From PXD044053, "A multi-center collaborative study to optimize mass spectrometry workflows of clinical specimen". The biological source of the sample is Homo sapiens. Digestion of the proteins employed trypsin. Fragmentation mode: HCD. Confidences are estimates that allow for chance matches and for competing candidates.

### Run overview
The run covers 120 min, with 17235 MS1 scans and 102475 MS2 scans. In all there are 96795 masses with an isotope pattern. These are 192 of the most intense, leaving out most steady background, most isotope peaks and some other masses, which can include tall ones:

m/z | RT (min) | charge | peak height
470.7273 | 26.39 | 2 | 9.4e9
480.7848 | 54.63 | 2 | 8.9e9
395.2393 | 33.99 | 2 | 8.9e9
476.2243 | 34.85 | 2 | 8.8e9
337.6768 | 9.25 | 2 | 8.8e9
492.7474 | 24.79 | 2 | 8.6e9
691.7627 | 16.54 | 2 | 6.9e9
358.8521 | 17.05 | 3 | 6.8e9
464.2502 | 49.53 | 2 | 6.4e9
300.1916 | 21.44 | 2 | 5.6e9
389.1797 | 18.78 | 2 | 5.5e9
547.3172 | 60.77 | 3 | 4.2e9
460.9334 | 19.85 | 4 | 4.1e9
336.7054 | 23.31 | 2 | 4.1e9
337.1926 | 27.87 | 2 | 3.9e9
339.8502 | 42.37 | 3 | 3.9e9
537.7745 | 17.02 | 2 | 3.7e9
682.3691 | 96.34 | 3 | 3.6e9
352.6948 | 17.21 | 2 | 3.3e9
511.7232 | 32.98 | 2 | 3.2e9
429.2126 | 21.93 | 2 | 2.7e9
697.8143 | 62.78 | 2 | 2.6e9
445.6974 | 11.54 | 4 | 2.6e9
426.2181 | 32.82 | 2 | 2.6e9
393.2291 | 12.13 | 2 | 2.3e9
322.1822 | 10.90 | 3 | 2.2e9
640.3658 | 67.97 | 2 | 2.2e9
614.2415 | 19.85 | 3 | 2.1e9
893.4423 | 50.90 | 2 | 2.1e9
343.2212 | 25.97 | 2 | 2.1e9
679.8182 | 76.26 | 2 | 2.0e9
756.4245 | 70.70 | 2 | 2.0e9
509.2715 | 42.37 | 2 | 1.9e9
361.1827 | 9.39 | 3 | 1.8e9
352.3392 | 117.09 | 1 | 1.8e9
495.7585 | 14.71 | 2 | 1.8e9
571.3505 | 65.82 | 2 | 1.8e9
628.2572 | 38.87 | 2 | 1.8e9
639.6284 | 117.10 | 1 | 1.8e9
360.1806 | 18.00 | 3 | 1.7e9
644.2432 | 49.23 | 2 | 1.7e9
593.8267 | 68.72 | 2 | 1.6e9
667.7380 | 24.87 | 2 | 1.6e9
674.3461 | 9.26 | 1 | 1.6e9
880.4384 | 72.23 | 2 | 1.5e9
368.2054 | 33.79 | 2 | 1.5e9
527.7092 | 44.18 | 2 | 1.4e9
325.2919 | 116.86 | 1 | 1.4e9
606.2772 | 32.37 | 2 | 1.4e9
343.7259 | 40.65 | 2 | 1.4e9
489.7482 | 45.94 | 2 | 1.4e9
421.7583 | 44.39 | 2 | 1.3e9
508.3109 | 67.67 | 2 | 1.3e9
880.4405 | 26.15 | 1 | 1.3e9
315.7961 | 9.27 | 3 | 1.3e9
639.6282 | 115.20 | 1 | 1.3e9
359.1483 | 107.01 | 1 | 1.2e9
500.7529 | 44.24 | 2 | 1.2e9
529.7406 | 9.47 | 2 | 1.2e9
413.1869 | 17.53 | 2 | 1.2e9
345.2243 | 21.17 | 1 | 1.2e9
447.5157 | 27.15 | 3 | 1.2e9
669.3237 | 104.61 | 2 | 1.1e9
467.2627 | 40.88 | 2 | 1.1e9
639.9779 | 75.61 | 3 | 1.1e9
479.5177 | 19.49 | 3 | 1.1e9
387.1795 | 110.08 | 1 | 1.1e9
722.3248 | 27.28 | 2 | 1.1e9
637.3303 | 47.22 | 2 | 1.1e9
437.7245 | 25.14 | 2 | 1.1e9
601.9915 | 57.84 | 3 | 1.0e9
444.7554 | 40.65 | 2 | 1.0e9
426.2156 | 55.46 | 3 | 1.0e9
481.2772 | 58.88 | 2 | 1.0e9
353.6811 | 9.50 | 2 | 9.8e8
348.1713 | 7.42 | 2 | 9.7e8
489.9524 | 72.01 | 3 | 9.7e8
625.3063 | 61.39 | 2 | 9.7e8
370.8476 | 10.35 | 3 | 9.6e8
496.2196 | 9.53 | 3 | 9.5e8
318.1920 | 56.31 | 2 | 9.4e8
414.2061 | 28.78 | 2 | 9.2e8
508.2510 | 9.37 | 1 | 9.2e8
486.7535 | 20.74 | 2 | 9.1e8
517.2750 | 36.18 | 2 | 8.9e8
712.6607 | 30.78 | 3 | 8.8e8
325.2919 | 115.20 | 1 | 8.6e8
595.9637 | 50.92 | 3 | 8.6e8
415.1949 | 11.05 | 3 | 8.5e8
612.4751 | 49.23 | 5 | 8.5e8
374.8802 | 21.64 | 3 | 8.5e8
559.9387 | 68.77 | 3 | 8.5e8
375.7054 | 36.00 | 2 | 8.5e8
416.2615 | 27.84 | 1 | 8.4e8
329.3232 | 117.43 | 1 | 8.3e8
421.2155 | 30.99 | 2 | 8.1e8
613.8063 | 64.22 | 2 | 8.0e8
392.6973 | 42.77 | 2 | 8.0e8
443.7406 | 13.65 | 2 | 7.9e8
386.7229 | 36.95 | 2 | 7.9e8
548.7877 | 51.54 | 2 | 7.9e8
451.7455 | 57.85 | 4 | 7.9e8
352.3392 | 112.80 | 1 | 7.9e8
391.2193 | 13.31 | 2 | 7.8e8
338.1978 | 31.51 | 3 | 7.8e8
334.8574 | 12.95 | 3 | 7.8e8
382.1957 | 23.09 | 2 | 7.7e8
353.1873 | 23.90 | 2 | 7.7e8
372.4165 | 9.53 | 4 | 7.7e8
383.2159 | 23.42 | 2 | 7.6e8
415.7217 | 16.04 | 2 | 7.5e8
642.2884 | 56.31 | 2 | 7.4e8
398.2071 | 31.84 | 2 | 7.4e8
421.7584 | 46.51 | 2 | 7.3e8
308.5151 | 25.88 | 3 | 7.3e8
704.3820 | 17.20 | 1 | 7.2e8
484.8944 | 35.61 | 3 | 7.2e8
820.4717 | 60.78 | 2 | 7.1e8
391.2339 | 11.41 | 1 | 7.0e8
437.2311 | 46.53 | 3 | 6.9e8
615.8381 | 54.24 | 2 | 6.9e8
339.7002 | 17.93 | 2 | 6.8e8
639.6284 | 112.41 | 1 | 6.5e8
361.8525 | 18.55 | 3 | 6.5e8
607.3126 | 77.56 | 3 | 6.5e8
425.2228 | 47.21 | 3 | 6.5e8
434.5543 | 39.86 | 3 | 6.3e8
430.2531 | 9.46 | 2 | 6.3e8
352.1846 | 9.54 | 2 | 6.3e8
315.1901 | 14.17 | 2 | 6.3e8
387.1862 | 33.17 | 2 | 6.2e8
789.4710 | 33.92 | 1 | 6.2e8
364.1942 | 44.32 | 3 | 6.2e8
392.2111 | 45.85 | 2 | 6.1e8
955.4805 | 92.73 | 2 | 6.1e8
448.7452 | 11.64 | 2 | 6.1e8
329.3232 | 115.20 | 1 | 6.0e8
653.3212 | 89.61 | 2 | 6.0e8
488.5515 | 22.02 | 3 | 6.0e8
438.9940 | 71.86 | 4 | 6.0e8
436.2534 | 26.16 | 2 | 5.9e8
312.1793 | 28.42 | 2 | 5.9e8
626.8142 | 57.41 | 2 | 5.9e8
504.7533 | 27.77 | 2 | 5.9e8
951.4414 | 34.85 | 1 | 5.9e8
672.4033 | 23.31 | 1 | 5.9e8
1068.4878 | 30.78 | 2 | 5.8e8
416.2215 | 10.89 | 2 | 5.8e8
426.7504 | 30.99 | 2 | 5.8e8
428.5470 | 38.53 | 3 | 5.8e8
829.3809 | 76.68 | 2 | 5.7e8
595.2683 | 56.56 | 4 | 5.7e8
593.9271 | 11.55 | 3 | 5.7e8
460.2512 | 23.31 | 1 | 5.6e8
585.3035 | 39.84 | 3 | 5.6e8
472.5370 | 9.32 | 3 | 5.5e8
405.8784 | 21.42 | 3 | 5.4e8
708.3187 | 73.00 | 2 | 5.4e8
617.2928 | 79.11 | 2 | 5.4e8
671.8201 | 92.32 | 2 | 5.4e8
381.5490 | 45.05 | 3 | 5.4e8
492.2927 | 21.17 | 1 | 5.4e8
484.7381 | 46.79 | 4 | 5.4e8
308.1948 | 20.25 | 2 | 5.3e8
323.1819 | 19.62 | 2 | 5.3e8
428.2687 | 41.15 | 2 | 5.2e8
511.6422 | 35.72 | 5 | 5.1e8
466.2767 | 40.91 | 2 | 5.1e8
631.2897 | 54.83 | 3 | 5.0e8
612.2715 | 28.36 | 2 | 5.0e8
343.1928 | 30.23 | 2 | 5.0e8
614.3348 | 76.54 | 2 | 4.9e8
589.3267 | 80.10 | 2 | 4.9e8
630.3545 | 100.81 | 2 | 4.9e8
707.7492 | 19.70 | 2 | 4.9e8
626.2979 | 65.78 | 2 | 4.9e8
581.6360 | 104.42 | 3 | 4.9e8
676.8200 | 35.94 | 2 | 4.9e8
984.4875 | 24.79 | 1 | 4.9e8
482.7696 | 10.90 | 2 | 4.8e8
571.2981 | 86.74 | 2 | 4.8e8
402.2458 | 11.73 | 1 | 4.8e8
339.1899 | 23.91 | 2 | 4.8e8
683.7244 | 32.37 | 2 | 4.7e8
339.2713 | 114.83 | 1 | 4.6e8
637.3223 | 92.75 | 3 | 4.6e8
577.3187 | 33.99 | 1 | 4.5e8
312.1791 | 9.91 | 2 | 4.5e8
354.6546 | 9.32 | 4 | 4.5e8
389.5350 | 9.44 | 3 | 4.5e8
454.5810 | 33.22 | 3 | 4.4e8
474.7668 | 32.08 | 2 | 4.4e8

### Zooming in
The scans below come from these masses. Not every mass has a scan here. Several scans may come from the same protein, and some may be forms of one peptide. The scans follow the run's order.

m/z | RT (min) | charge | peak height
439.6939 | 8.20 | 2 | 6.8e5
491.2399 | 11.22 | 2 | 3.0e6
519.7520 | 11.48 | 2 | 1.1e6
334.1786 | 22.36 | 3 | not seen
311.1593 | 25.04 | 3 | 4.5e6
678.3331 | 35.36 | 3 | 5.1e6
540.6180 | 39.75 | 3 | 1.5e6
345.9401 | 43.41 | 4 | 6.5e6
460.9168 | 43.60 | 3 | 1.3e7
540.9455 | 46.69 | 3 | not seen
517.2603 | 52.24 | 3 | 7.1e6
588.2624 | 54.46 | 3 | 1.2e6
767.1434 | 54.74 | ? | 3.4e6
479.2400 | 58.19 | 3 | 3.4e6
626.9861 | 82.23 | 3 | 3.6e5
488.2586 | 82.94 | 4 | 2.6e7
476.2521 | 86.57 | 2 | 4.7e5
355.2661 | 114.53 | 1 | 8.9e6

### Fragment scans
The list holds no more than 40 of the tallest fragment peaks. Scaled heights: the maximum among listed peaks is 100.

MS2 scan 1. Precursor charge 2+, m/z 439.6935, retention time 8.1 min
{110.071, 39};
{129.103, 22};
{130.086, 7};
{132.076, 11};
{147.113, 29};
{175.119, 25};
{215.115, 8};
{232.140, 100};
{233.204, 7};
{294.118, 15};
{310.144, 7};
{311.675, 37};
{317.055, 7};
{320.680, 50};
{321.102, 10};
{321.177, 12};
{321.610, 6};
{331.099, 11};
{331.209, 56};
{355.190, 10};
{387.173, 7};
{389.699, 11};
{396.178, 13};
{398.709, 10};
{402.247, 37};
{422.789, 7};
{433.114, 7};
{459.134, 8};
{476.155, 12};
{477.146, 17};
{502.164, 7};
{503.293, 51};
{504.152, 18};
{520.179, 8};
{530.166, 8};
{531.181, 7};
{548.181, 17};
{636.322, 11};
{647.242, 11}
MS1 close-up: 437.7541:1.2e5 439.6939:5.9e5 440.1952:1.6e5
Annotated peaks: y1 (175.119), y2 (232.140), y3 (331.209), y4 (402.247), y5 (503.293), y6++ (320.680), y7++ (396.178), b4 (477.146), b5 (548.181), b6 (647.242), y2-NH3 (215.115), y6-H2O++ (311.675), y7-H2O++ (387.173), b4-H2O (459.134), b5-H2O (530.166), imm. H (110.071)
Best hit: SC[Trioxidation]HTAVGR
Posterior probability: 0.90
From: Serotransferrin (TF, P02787)

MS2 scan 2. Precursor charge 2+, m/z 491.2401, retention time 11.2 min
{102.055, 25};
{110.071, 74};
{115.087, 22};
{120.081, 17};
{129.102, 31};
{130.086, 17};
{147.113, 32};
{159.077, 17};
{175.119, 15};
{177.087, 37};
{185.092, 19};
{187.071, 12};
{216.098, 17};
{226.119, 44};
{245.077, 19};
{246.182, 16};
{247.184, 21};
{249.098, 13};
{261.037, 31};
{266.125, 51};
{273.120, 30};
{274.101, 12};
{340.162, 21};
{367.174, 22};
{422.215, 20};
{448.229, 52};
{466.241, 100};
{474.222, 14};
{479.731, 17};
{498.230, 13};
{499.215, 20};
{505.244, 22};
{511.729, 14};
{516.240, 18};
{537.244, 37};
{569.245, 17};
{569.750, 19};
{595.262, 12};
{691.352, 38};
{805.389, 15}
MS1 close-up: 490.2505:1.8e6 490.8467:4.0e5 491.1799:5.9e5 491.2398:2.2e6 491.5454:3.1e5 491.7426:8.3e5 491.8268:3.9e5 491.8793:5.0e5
Annotated peaks: y2 (177.087), y5 (516.240), b2 (266.125), b3 (367.174), b4 (466.241), b6 (691.352), b7 (805.389), y2-H2O (159.077), y3-H2O (273.120), y3-NH3 (274.101), y5-H2O (498.230), y5-NH3 (499.215), b2-NH3 (249.098), b4-H2O (448.229), int NT (216.098), int PQ (226.119), int PQN (340.162), imm. H (110.071)
Best hit: HQTVPQNTG
Posterior probability: 0.99
From: Serotransferrin (TF, P02787)

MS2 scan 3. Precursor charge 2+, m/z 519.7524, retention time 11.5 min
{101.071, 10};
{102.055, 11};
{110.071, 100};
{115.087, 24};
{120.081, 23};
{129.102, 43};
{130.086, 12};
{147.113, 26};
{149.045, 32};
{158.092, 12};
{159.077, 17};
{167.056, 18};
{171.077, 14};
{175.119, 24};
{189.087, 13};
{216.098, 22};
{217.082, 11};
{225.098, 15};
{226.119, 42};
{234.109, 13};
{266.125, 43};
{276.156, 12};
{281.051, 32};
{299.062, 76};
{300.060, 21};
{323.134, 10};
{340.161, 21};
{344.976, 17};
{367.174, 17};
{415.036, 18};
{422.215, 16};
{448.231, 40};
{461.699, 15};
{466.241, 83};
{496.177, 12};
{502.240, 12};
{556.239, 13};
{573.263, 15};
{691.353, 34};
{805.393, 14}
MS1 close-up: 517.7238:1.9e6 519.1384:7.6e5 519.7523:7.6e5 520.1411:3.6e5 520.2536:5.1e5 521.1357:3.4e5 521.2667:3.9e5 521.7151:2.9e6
Against scan 2, this peptide measures about 57.02 Da heavier. Shared peaks include scan 2's b2, b3, b4, b6 and b7. Moved by the same mass: that scan's y2 to 234.109 (y3 here), y5 to 573.263 (y6 here).
Annotated peaks: y3 (234.109), y6 (573.263), b2 (266.125), b3 (367.174), b4 (466.241), b6 (691.353), b7 (805.393), y3-H2O (216.098), y6-NH3 (556.239), b4-H2O (448.231), int PQN (340.161), imm. Q (101.071), imm. H (110.071)
Best hit: HQTVPQNTGG
Posterior probability: 0.99
From: Serotransferrin (TF, P02787)

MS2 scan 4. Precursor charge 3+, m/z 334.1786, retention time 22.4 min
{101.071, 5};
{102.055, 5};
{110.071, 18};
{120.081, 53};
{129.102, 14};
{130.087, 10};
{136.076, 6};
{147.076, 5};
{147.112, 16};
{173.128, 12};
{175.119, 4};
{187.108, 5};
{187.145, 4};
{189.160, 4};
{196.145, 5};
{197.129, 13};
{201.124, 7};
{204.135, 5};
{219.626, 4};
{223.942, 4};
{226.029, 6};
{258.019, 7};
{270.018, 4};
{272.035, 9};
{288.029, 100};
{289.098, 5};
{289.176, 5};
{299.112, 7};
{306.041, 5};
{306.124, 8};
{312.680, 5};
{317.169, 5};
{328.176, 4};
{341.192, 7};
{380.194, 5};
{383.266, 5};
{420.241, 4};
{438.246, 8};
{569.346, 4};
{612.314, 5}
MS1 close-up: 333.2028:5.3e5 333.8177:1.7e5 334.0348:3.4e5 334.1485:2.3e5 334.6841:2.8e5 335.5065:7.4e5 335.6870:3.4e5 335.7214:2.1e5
Annotated peaks: y1 (147.112), y2 (204.135), y3 (341.192), y4 (438.246), y4++ (219.626), y6 (612.314), y7++ (380.194), y1-H2O (129.102), y1-NH3 (130.087), y2-NH3 (187.108), a1 (101.071), precursor-H2O+++ (328.176), imm. H (110.071), imm. F (120.081)
Best hit: QLFSSPHGK
Posterior probability: 0.99
From: Serotransferrin (TF, P02787)

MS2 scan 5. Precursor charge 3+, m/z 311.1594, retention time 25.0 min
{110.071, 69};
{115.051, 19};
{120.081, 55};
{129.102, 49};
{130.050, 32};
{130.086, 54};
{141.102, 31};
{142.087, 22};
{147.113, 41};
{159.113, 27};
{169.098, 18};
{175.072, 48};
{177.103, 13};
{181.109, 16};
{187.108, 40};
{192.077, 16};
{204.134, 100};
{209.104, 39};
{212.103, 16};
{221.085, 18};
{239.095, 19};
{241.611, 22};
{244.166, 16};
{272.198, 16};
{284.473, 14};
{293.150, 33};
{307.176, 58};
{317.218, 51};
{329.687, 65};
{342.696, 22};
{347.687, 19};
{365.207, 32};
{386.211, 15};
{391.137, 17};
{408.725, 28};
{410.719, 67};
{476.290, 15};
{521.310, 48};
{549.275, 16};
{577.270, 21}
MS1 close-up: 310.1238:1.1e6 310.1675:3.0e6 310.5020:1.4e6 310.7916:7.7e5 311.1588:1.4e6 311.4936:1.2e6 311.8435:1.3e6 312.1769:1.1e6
Annotated peaks: no ion series assigned
Best hit: unidentified

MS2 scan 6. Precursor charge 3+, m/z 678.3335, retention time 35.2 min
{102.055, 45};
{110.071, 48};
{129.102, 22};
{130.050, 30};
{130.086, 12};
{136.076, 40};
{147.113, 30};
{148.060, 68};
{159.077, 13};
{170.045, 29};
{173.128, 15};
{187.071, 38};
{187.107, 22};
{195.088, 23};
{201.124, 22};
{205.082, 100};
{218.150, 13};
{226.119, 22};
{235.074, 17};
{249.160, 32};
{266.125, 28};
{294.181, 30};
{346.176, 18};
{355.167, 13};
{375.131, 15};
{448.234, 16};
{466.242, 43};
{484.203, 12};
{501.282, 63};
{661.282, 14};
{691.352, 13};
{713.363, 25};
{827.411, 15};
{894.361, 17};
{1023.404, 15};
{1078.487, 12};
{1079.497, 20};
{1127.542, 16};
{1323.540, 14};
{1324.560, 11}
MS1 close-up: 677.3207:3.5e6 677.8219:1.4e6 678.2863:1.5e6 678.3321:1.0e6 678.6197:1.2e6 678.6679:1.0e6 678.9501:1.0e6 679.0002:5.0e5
Compared with scan 3, this peptide measures about 994.49 Da heavier. Shared peaks include that scan's b2, b4 and b6.
Annotated peaks: y1 (147.113), y2 (218.150), y4 (501.282), y6 (713.363), y7 (827.411), y10 (1127.542), b2 (266.125), b4 (466.242), b6 (691.352), b6++ (346.176), y1-H2O (129.102), y1-NH3 (130.086), y2-NH3 (201.124), b4-H2O (448.234), imm. H (110.071)
Best hit: HQTVPQNTGGK[Carboxymethyl]NPDPWAK
Posterior probability: 0.60
From: Serotransferrin (TF, P02787), if the peptide is right

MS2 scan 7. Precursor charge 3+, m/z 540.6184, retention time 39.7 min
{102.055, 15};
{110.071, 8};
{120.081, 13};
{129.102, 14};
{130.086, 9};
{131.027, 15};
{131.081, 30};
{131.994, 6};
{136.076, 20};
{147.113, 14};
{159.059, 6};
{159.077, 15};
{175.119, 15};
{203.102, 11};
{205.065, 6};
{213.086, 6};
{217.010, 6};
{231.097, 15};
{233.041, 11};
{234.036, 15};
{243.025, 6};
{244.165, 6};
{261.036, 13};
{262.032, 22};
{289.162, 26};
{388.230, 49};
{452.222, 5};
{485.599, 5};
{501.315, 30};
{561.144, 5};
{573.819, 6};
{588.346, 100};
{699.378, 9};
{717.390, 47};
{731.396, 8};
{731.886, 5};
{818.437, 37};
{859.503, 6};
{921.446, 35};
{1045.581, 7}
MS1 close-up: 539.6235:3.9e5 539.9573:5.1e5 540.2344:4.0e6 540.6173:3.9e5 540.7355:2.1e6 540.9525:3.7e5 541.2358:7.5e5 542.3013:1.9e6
Annotated peaks: y1 (147.113), y7 (859.503), y8 (1045.581), y9++ (573.819), y12++ (731.396), b2 (159.077), y1-H2O (129.102), y1-NH3 (130.086), a2 (131.081)
Best hit: SASDLTWDNLKGK[Carbamidomethyl]K
Posterior probability: 0.20
Not ruled out: SASDLTWDNLK[Carbamidomethyl]GKK 0.20
Localization is not certain.
From: Serotransferrin (TF, P02787), if the peptide is right

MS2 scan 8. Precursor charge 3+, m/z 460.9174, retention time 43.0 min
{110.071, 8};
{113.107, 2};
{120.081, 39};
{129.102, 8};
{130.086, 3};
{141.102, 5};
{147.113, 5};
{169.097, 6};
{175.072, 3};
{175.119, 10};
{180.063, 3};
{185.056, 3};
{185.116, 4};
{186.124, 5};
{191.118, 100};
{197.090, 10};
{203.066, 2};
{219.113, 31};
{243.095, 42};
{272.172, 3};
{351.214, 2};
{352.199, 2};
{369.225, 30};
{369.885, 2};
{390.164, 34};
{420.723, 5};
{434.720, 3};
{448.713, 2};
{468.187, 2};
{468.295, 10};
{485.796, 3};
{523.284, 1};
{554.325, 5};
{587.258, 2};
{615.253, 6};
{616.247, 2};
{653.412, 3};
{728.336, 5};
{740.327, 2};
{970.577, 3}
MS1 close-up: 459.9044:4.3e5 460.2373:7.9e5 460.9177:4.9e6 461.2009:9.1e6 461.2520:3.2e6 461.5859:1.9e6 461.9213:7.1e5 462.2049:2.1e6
Annotated peaks: y1 (175.119), y2 (272.172), y3 (369.225), y3++ (185.116), y4 (468.295), y5 (653.412), y8 (970.577), y8++ (485.796), y9++ (554.325), y9+++ (369.885), b2 (203.066), b5 (468.187), b6 (615.253), b7 (728.336), y3-H2O (351.214), y3-NH3 (352.199), b2-H2O (185.056), b8-NH3++ (448.713), a2 (175.072), a6 (587.258), imm. H (110.071), imm. F (120.081)
Best hit: DSAHGFLK[Carbamidomethyl]VPPR
Posterior probability: 0.90
From: Serotransferrin (TF, P02787)

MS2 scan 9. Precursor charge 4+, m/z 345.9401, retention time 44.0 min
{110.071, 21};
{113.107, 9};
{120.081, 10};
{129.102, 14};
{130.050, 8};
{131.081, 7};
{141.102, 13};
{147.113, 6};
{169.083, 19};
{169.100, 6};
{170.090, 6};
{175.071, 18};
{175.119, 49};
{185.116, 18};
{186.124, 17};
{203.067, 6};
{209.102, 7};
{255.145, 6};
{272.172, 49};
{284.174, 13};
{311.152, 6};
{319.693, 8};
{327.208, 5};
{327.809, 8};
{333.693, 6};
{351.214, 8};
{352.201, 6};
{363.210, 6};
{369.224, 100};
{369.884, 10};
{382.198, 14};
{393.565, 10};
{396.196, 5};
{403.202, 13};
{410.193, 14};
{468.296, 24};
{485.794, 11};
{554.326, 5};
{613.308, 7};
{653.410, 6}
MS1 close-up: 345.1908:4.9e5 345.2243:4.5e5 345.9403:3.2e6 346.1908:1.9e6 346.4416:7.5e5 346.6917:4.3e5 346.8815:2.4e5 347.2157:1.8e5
Same neutral mass as scan 8, at another charge. The peaks in common include scan 8's y2, y3, y3++, y4, y5, y8++, y9++ and y9+++.
Annotated peaks: y1 (175.119), y2 (272.172), y3 (369.224), y3++ (185.116), y4 (468.296), y5 (653.410), y5++ (327.208), y8++ (485.794), y9++ (554.326), y9+++ (369.884), y10+++ (393.565), b2 (203.067), y2-NH3 (255.145), y3-H2O (351.214), y3-NH3 (352.201), a2 (175.071), int AH (209.102), imm. H (110.071), imm. F (120.081)
Best hit: DSAHGFLK[Carbamidomethyl]VPPR
Posterior probability: 0.90
From: Serotransferrin (TF, P02787)

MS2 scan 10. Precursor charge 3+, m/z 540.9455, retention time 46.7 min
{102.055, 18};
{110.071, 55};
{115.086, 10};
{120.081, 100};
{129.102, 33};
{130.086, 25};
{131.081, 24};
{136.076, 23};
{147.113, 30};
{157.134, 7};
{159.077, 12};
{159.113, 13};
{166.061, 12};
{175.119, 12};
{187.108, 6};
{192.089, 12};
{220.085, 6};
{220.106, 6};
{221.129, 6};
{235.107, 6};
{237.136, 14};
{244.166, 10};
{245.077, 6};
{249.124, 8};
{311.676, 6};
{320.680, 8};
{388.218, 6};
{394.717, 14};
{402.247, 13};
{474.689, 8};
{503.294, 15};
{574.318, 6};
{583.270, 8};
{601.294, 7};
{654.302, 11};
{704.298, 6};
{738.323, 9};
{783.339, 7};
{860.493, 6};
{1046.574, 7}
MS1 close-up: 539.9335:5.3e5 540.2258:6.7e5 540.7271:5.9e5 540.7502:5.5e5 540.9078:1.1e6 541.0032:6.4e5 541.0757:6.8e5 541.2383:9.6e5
Annotated peaks: y1 (147.113), y7 (860.493), y8 (1046.574), y9++ (574.318), b2 (159.077), y1-H2O (129.102), y1-NH3 (130.086), y3-NH3++ (187.108), a2 (131.081)
Best hit: SASDLTWDNLKGK[Carboxymethyl]K
Posterior probability: 0.20
Not ruled out: SASDLTWDNLK[Carboxymethyl]GKK 0.20
Localization is not certain.
From: Serotransferrin (TF, P02787), if the peptide is right

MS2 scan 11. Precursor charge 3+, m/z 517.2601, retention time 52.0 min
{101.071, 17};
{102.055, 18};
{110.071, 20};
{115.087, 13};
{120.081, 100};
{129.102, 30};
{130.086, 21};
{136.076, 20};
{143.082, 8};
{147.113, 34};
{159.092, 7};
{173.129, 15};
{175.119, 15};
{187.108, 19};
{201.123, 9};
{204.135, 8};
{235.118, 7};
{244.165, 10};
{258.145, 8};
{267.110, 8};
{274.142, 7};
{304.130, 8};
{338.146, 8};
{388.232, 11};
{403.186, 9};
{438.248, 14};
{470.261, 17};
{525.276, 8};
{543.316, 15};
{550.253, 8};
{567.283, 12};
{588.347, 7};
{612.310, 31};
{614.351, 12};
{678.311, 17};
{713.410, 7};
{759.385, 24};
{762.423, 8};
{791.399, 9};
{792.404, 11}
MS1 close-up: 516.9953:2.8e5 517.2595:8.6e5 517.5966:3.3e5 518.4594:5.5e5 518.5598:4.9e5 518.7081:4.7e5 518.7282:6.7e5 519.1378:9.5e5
Relative to scan 4, this peptide measures about 549.24 Da heavier. The peaks in common include scan 4's y1, y2, y4 and y6.
Annotated peaks: y1 (147.113), y2 (204.135), y4 (438.248), y5 (525.276), y6 (612.310), y7 (759.385), b2 (274.142), b3 (403.186), b4 (550.253), b5 (678.311), b6 (791.399), y1-H2O (129.102), y1-NH3 (130.086), y2-NH3 (187.108), int PH (235.118), imm. Q (101.071), imm. E (102.055), imm. H (110.071), imm. F (120.081)
Best hit: SK[Carboxymethyl]EFQLFSSPHGK
Posterior probability: 0.75
From: Serotransferrin (TF, P02787), if the peptide is right

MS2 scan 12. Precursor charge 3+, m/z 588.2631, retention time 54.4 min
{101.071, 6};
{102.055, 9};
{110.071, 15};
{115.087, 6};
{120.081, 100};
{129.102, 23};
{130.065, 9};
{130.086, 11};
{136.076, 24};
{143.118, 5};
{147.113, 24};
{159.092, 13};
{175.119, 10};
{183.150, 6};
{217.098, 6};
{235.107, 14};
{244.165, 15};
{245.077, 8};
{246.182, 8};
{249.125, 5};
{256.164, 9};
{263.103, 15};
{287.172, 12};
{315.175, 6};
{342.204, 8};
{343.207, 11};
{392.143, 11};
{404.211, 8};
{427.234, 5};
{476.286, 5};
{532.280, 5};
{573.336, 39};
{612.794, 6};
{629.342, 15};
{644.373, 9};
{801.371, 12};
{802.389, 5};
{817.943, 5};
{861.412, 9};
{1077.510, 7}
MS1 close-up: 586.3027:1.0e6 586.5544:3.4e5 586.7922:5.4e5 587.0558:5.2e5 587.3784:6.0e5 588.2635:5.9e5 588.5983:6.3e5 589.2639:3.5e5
Annotated peaks: y1 (147.113), y4 (476.286), y5 (573.336), y5++ (287.172), y6 (644.373), y8 (861.412), y10 (1077.510), y11++ (612.794), b2 (263.103), b3 (392.143), y1-H2O (129.102), y1-NH3 (130.086), a2 (235.107), int DE (245.077), int PGSK[Carbamidomethyl] (427.234), imm. E (102.055), imm. F (120.081)
Best hit: FDEFFSEGC[Carbamidomethyl]APGSK[Carbamidomethyl]K
Posterior probability: 0.70
From: Serotransferrin (TF, P02787), if the peptide is right

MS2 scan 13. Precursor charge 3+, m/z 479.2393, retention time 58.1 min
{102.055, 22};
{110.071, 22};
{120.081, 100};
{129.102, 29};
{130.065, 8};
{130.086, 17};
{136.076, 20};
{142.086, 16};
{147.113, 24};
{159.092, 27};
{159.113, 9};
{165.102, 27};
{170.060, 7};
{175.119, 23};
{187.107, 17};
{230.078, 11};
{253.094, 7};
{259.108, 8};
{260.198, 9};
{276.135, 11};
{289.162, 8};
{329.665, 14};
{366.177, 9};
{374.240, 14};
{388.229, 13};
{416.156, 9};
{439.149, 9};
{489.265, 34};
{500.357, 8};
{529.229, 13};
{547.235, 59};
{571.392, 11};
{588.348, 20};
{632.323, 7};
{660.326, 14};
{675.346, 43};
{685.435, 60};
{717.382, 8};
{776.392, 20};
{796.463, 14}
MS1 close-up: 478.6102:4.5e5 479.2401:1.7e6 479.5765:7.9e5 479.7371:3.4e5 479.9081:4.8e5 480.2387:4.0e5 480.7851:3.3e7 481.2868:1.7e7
Annotated peaks: y1 (147.113), y2 (260.198), y3 (374.240), y4 (489.265), y5 (675.346), y6 (776.392), b5 (547.235), b6 (660.326), y1-H2O (129.102), y1-NH3 (130.086), y5-NH3++ (329.665), b5-H2O (529.229), a1 (159.113), a6 (632.323), int WDN (416.156), imm. W (159.092)
Best hit: K[Carboxymethyl]SASDLTWDNLK
Posterior probability: 0.75
From: Serotransferrin (TF, P02787), if the peptide is right

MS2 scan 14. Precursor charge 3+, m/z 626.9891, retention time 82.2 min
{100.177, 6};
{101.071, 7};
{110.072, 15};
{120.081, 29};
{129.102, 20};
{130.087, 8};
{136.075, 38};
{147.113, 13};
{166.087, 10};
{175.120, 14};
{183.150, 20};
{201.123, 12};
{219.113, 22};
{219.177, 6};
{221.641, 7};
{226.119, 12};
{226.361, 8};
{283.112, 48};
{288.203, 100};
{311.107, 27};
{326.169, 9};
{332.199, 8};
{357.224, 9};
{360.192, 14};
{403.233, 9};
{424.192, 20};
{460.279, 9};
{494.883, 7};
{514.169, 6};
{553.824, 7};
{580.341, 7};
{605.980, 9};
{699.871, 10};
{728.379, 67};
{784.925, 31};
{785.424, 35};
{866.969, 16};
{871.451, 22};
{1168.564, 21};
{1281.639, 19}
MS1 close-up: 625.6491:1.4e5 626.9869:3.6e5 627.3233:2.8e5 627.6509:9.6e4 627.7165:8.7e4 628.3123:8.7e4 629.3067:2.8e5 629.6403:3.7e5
Annotated peaks: y1 (175.120), y2 (288.203), y3 (403.233), y9++ (553.824), y11++ (699.871), y12++ (728.379), y13++ (784.925), b2 (311.107), b3 (424.192), b3-CH4SO (360.192), a2 (283.112), int VT (201.123), imm. Y (136.075), y13++ isotope (785.424)
Best hit: M[Oxidation]YLGYEYVTAIRN[Deamidated]LR
Posterior probability: 0.99
From: Serotransferrin (TF, P02787)

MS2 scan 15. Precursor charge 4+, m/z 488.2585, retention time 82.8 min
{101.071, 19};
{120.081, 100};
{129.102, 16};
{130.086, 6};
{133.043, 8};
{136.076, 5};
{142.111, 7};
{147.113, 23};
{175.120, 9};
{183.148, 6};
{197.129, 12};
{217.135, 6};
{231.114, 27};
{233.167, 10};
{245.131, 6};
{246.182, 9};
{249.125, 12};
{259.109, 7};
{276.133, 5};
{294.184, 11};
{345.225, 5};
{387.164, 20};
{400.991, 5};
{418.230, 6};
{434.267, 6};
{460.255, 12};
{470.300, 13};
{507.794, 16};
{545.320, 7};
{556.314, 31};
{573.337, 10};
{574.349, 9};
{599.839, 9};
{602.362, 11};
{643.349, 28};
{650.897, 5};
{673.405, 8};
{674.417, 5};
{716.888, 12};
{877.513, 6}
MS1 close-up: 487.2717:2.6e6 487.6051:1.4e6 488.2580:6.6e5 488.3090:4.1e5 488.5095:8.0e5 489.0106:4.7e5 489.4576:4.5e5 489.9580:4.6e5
Annotated peaks: y1 (147.113), y2 (294.184), y7 (877.513), y8++ (507.794), y9++ (556.314), y10++ (599.839), y11++ (643.349), y12++ (716.888), y1-H2O (129.102), y1-NH3 (130.086), b2-H2O (259.109), b3-H2O (387.164), a2 (249.125), imm. Q (101.071), imm. F (120.081)
Best hit: EFQLFSSPHGK[Carbamidomethyl]DLLFK
Posterior probability: 0.60
Not ruled out: EFQLFSSPHGKD[Carbamidomethyl]LLFK 0.05
Localization is not certain.
From: Serotransferrin (TF, P02787), if the peptide is right

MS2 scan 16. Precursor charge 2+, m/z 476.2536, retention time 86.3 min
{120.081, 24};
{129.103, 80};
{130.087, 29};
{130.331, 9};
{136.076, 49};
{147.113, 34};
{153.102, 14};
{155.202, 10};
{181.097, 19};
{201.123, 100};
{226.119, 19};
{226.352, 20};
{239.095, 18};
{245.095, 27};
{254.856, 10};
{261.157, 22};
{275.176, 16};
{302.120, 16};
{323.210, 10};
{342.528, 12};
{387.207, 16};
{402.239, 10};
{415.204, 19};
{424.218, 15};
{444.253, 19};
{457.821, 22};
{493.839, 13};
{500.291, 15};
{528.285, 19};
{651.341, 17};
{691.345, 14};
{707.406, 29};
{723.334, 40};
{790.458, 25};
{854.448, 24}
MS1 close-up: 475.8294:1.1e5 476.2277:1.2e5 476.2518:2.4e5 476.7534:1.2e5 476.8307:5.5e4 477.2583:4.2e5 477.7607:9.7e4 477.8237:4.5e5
Annotated peaks: y1 (147.113), y2 (261.157), y3 (424.218), y6 (707.406), y7 (854.448), b2 (245.095), b3 (302.120), b4 (415.204), b5 (528.285), b6 (691.345), y1-H2O (129.103), y1-NH3 (130.087), b2-CH4SO (181.097), a4 (387.207), a5 (500.291), precursor-CH4SO++ (444.253), imm. Y (136.076)
Best hit: PM[Oxidation]GLLYNK
Posterior probability: 0.98
From: Serotransferrin (TF, P02787)

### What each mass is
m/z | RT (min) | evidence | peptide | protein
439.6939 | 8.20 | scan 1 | SC[Trioxidation]HTAVGR | TF
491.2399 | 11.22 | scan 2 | HQTVPQNTG | TF
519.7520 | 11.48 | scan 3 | HQTVPQNTGG | TF
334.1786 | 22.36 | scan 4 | QLFSSPHGK | TF
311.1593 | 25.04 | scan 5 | not assigned | -
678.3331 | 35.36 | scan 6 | HQTVPQNTGGK[Carboxymethyl]NPDPWAK (uncertain) | TF, if the peptide is right
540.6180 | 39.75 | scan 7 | SASDLTWDNLKGK[Carbamidomethyl]K (only a guess) | TF, if the peptide is right
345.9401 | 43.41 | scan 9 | DSAHGFLK[Carbamidomethyl]VPPR | TF
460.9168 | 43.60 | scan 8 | DSAHGFLK[Carbamidomethyl]VPPR | TF
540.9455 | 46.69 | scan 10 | SASDLTWDNLKGK[Carboxymethyl]K (only a guess) | TF, if the peptide is right
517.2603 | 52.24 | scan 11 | SK[Carboxymethyl]EFQLFSSPHGK (uncertain) | TF, if the peptide is right
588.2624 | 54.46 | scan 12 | FDEFFSEGC[Carbamidomethyl]APGSK[Carbamidomethyl]K (uncertain) | TF, if the peptide is right
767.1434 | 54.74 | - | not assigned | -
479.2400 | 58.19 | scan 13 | K[Carboxymethyl]SASDLTWDNLK (uncertain) | TF, if the peptide is right
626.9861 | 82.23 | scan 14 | M[Oxidation]YLGYEYVTAIRN[Deamidated]LR | TF
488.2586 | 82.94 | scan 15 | EFQLFSSPHGK[Carbamidomethyl]DLLFK (uncertain) | TF, if the peptide is right
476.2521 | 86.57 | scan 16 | PM[Oxidation]GLLYNK | TF
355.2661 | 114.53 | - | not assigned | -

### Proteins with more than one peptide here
- Scans 1, 2, 3, 4, 8, 9, 14 and 16: 7 peptides of Serotransferrin (TF, P02787). These scans cover residues 302-310, 316-327, 332-346, 468-475, 482-489 and 554-563 of its 698 residues. Scans 6, 7, 10, 11, 12, 13 and 15 may belong here too.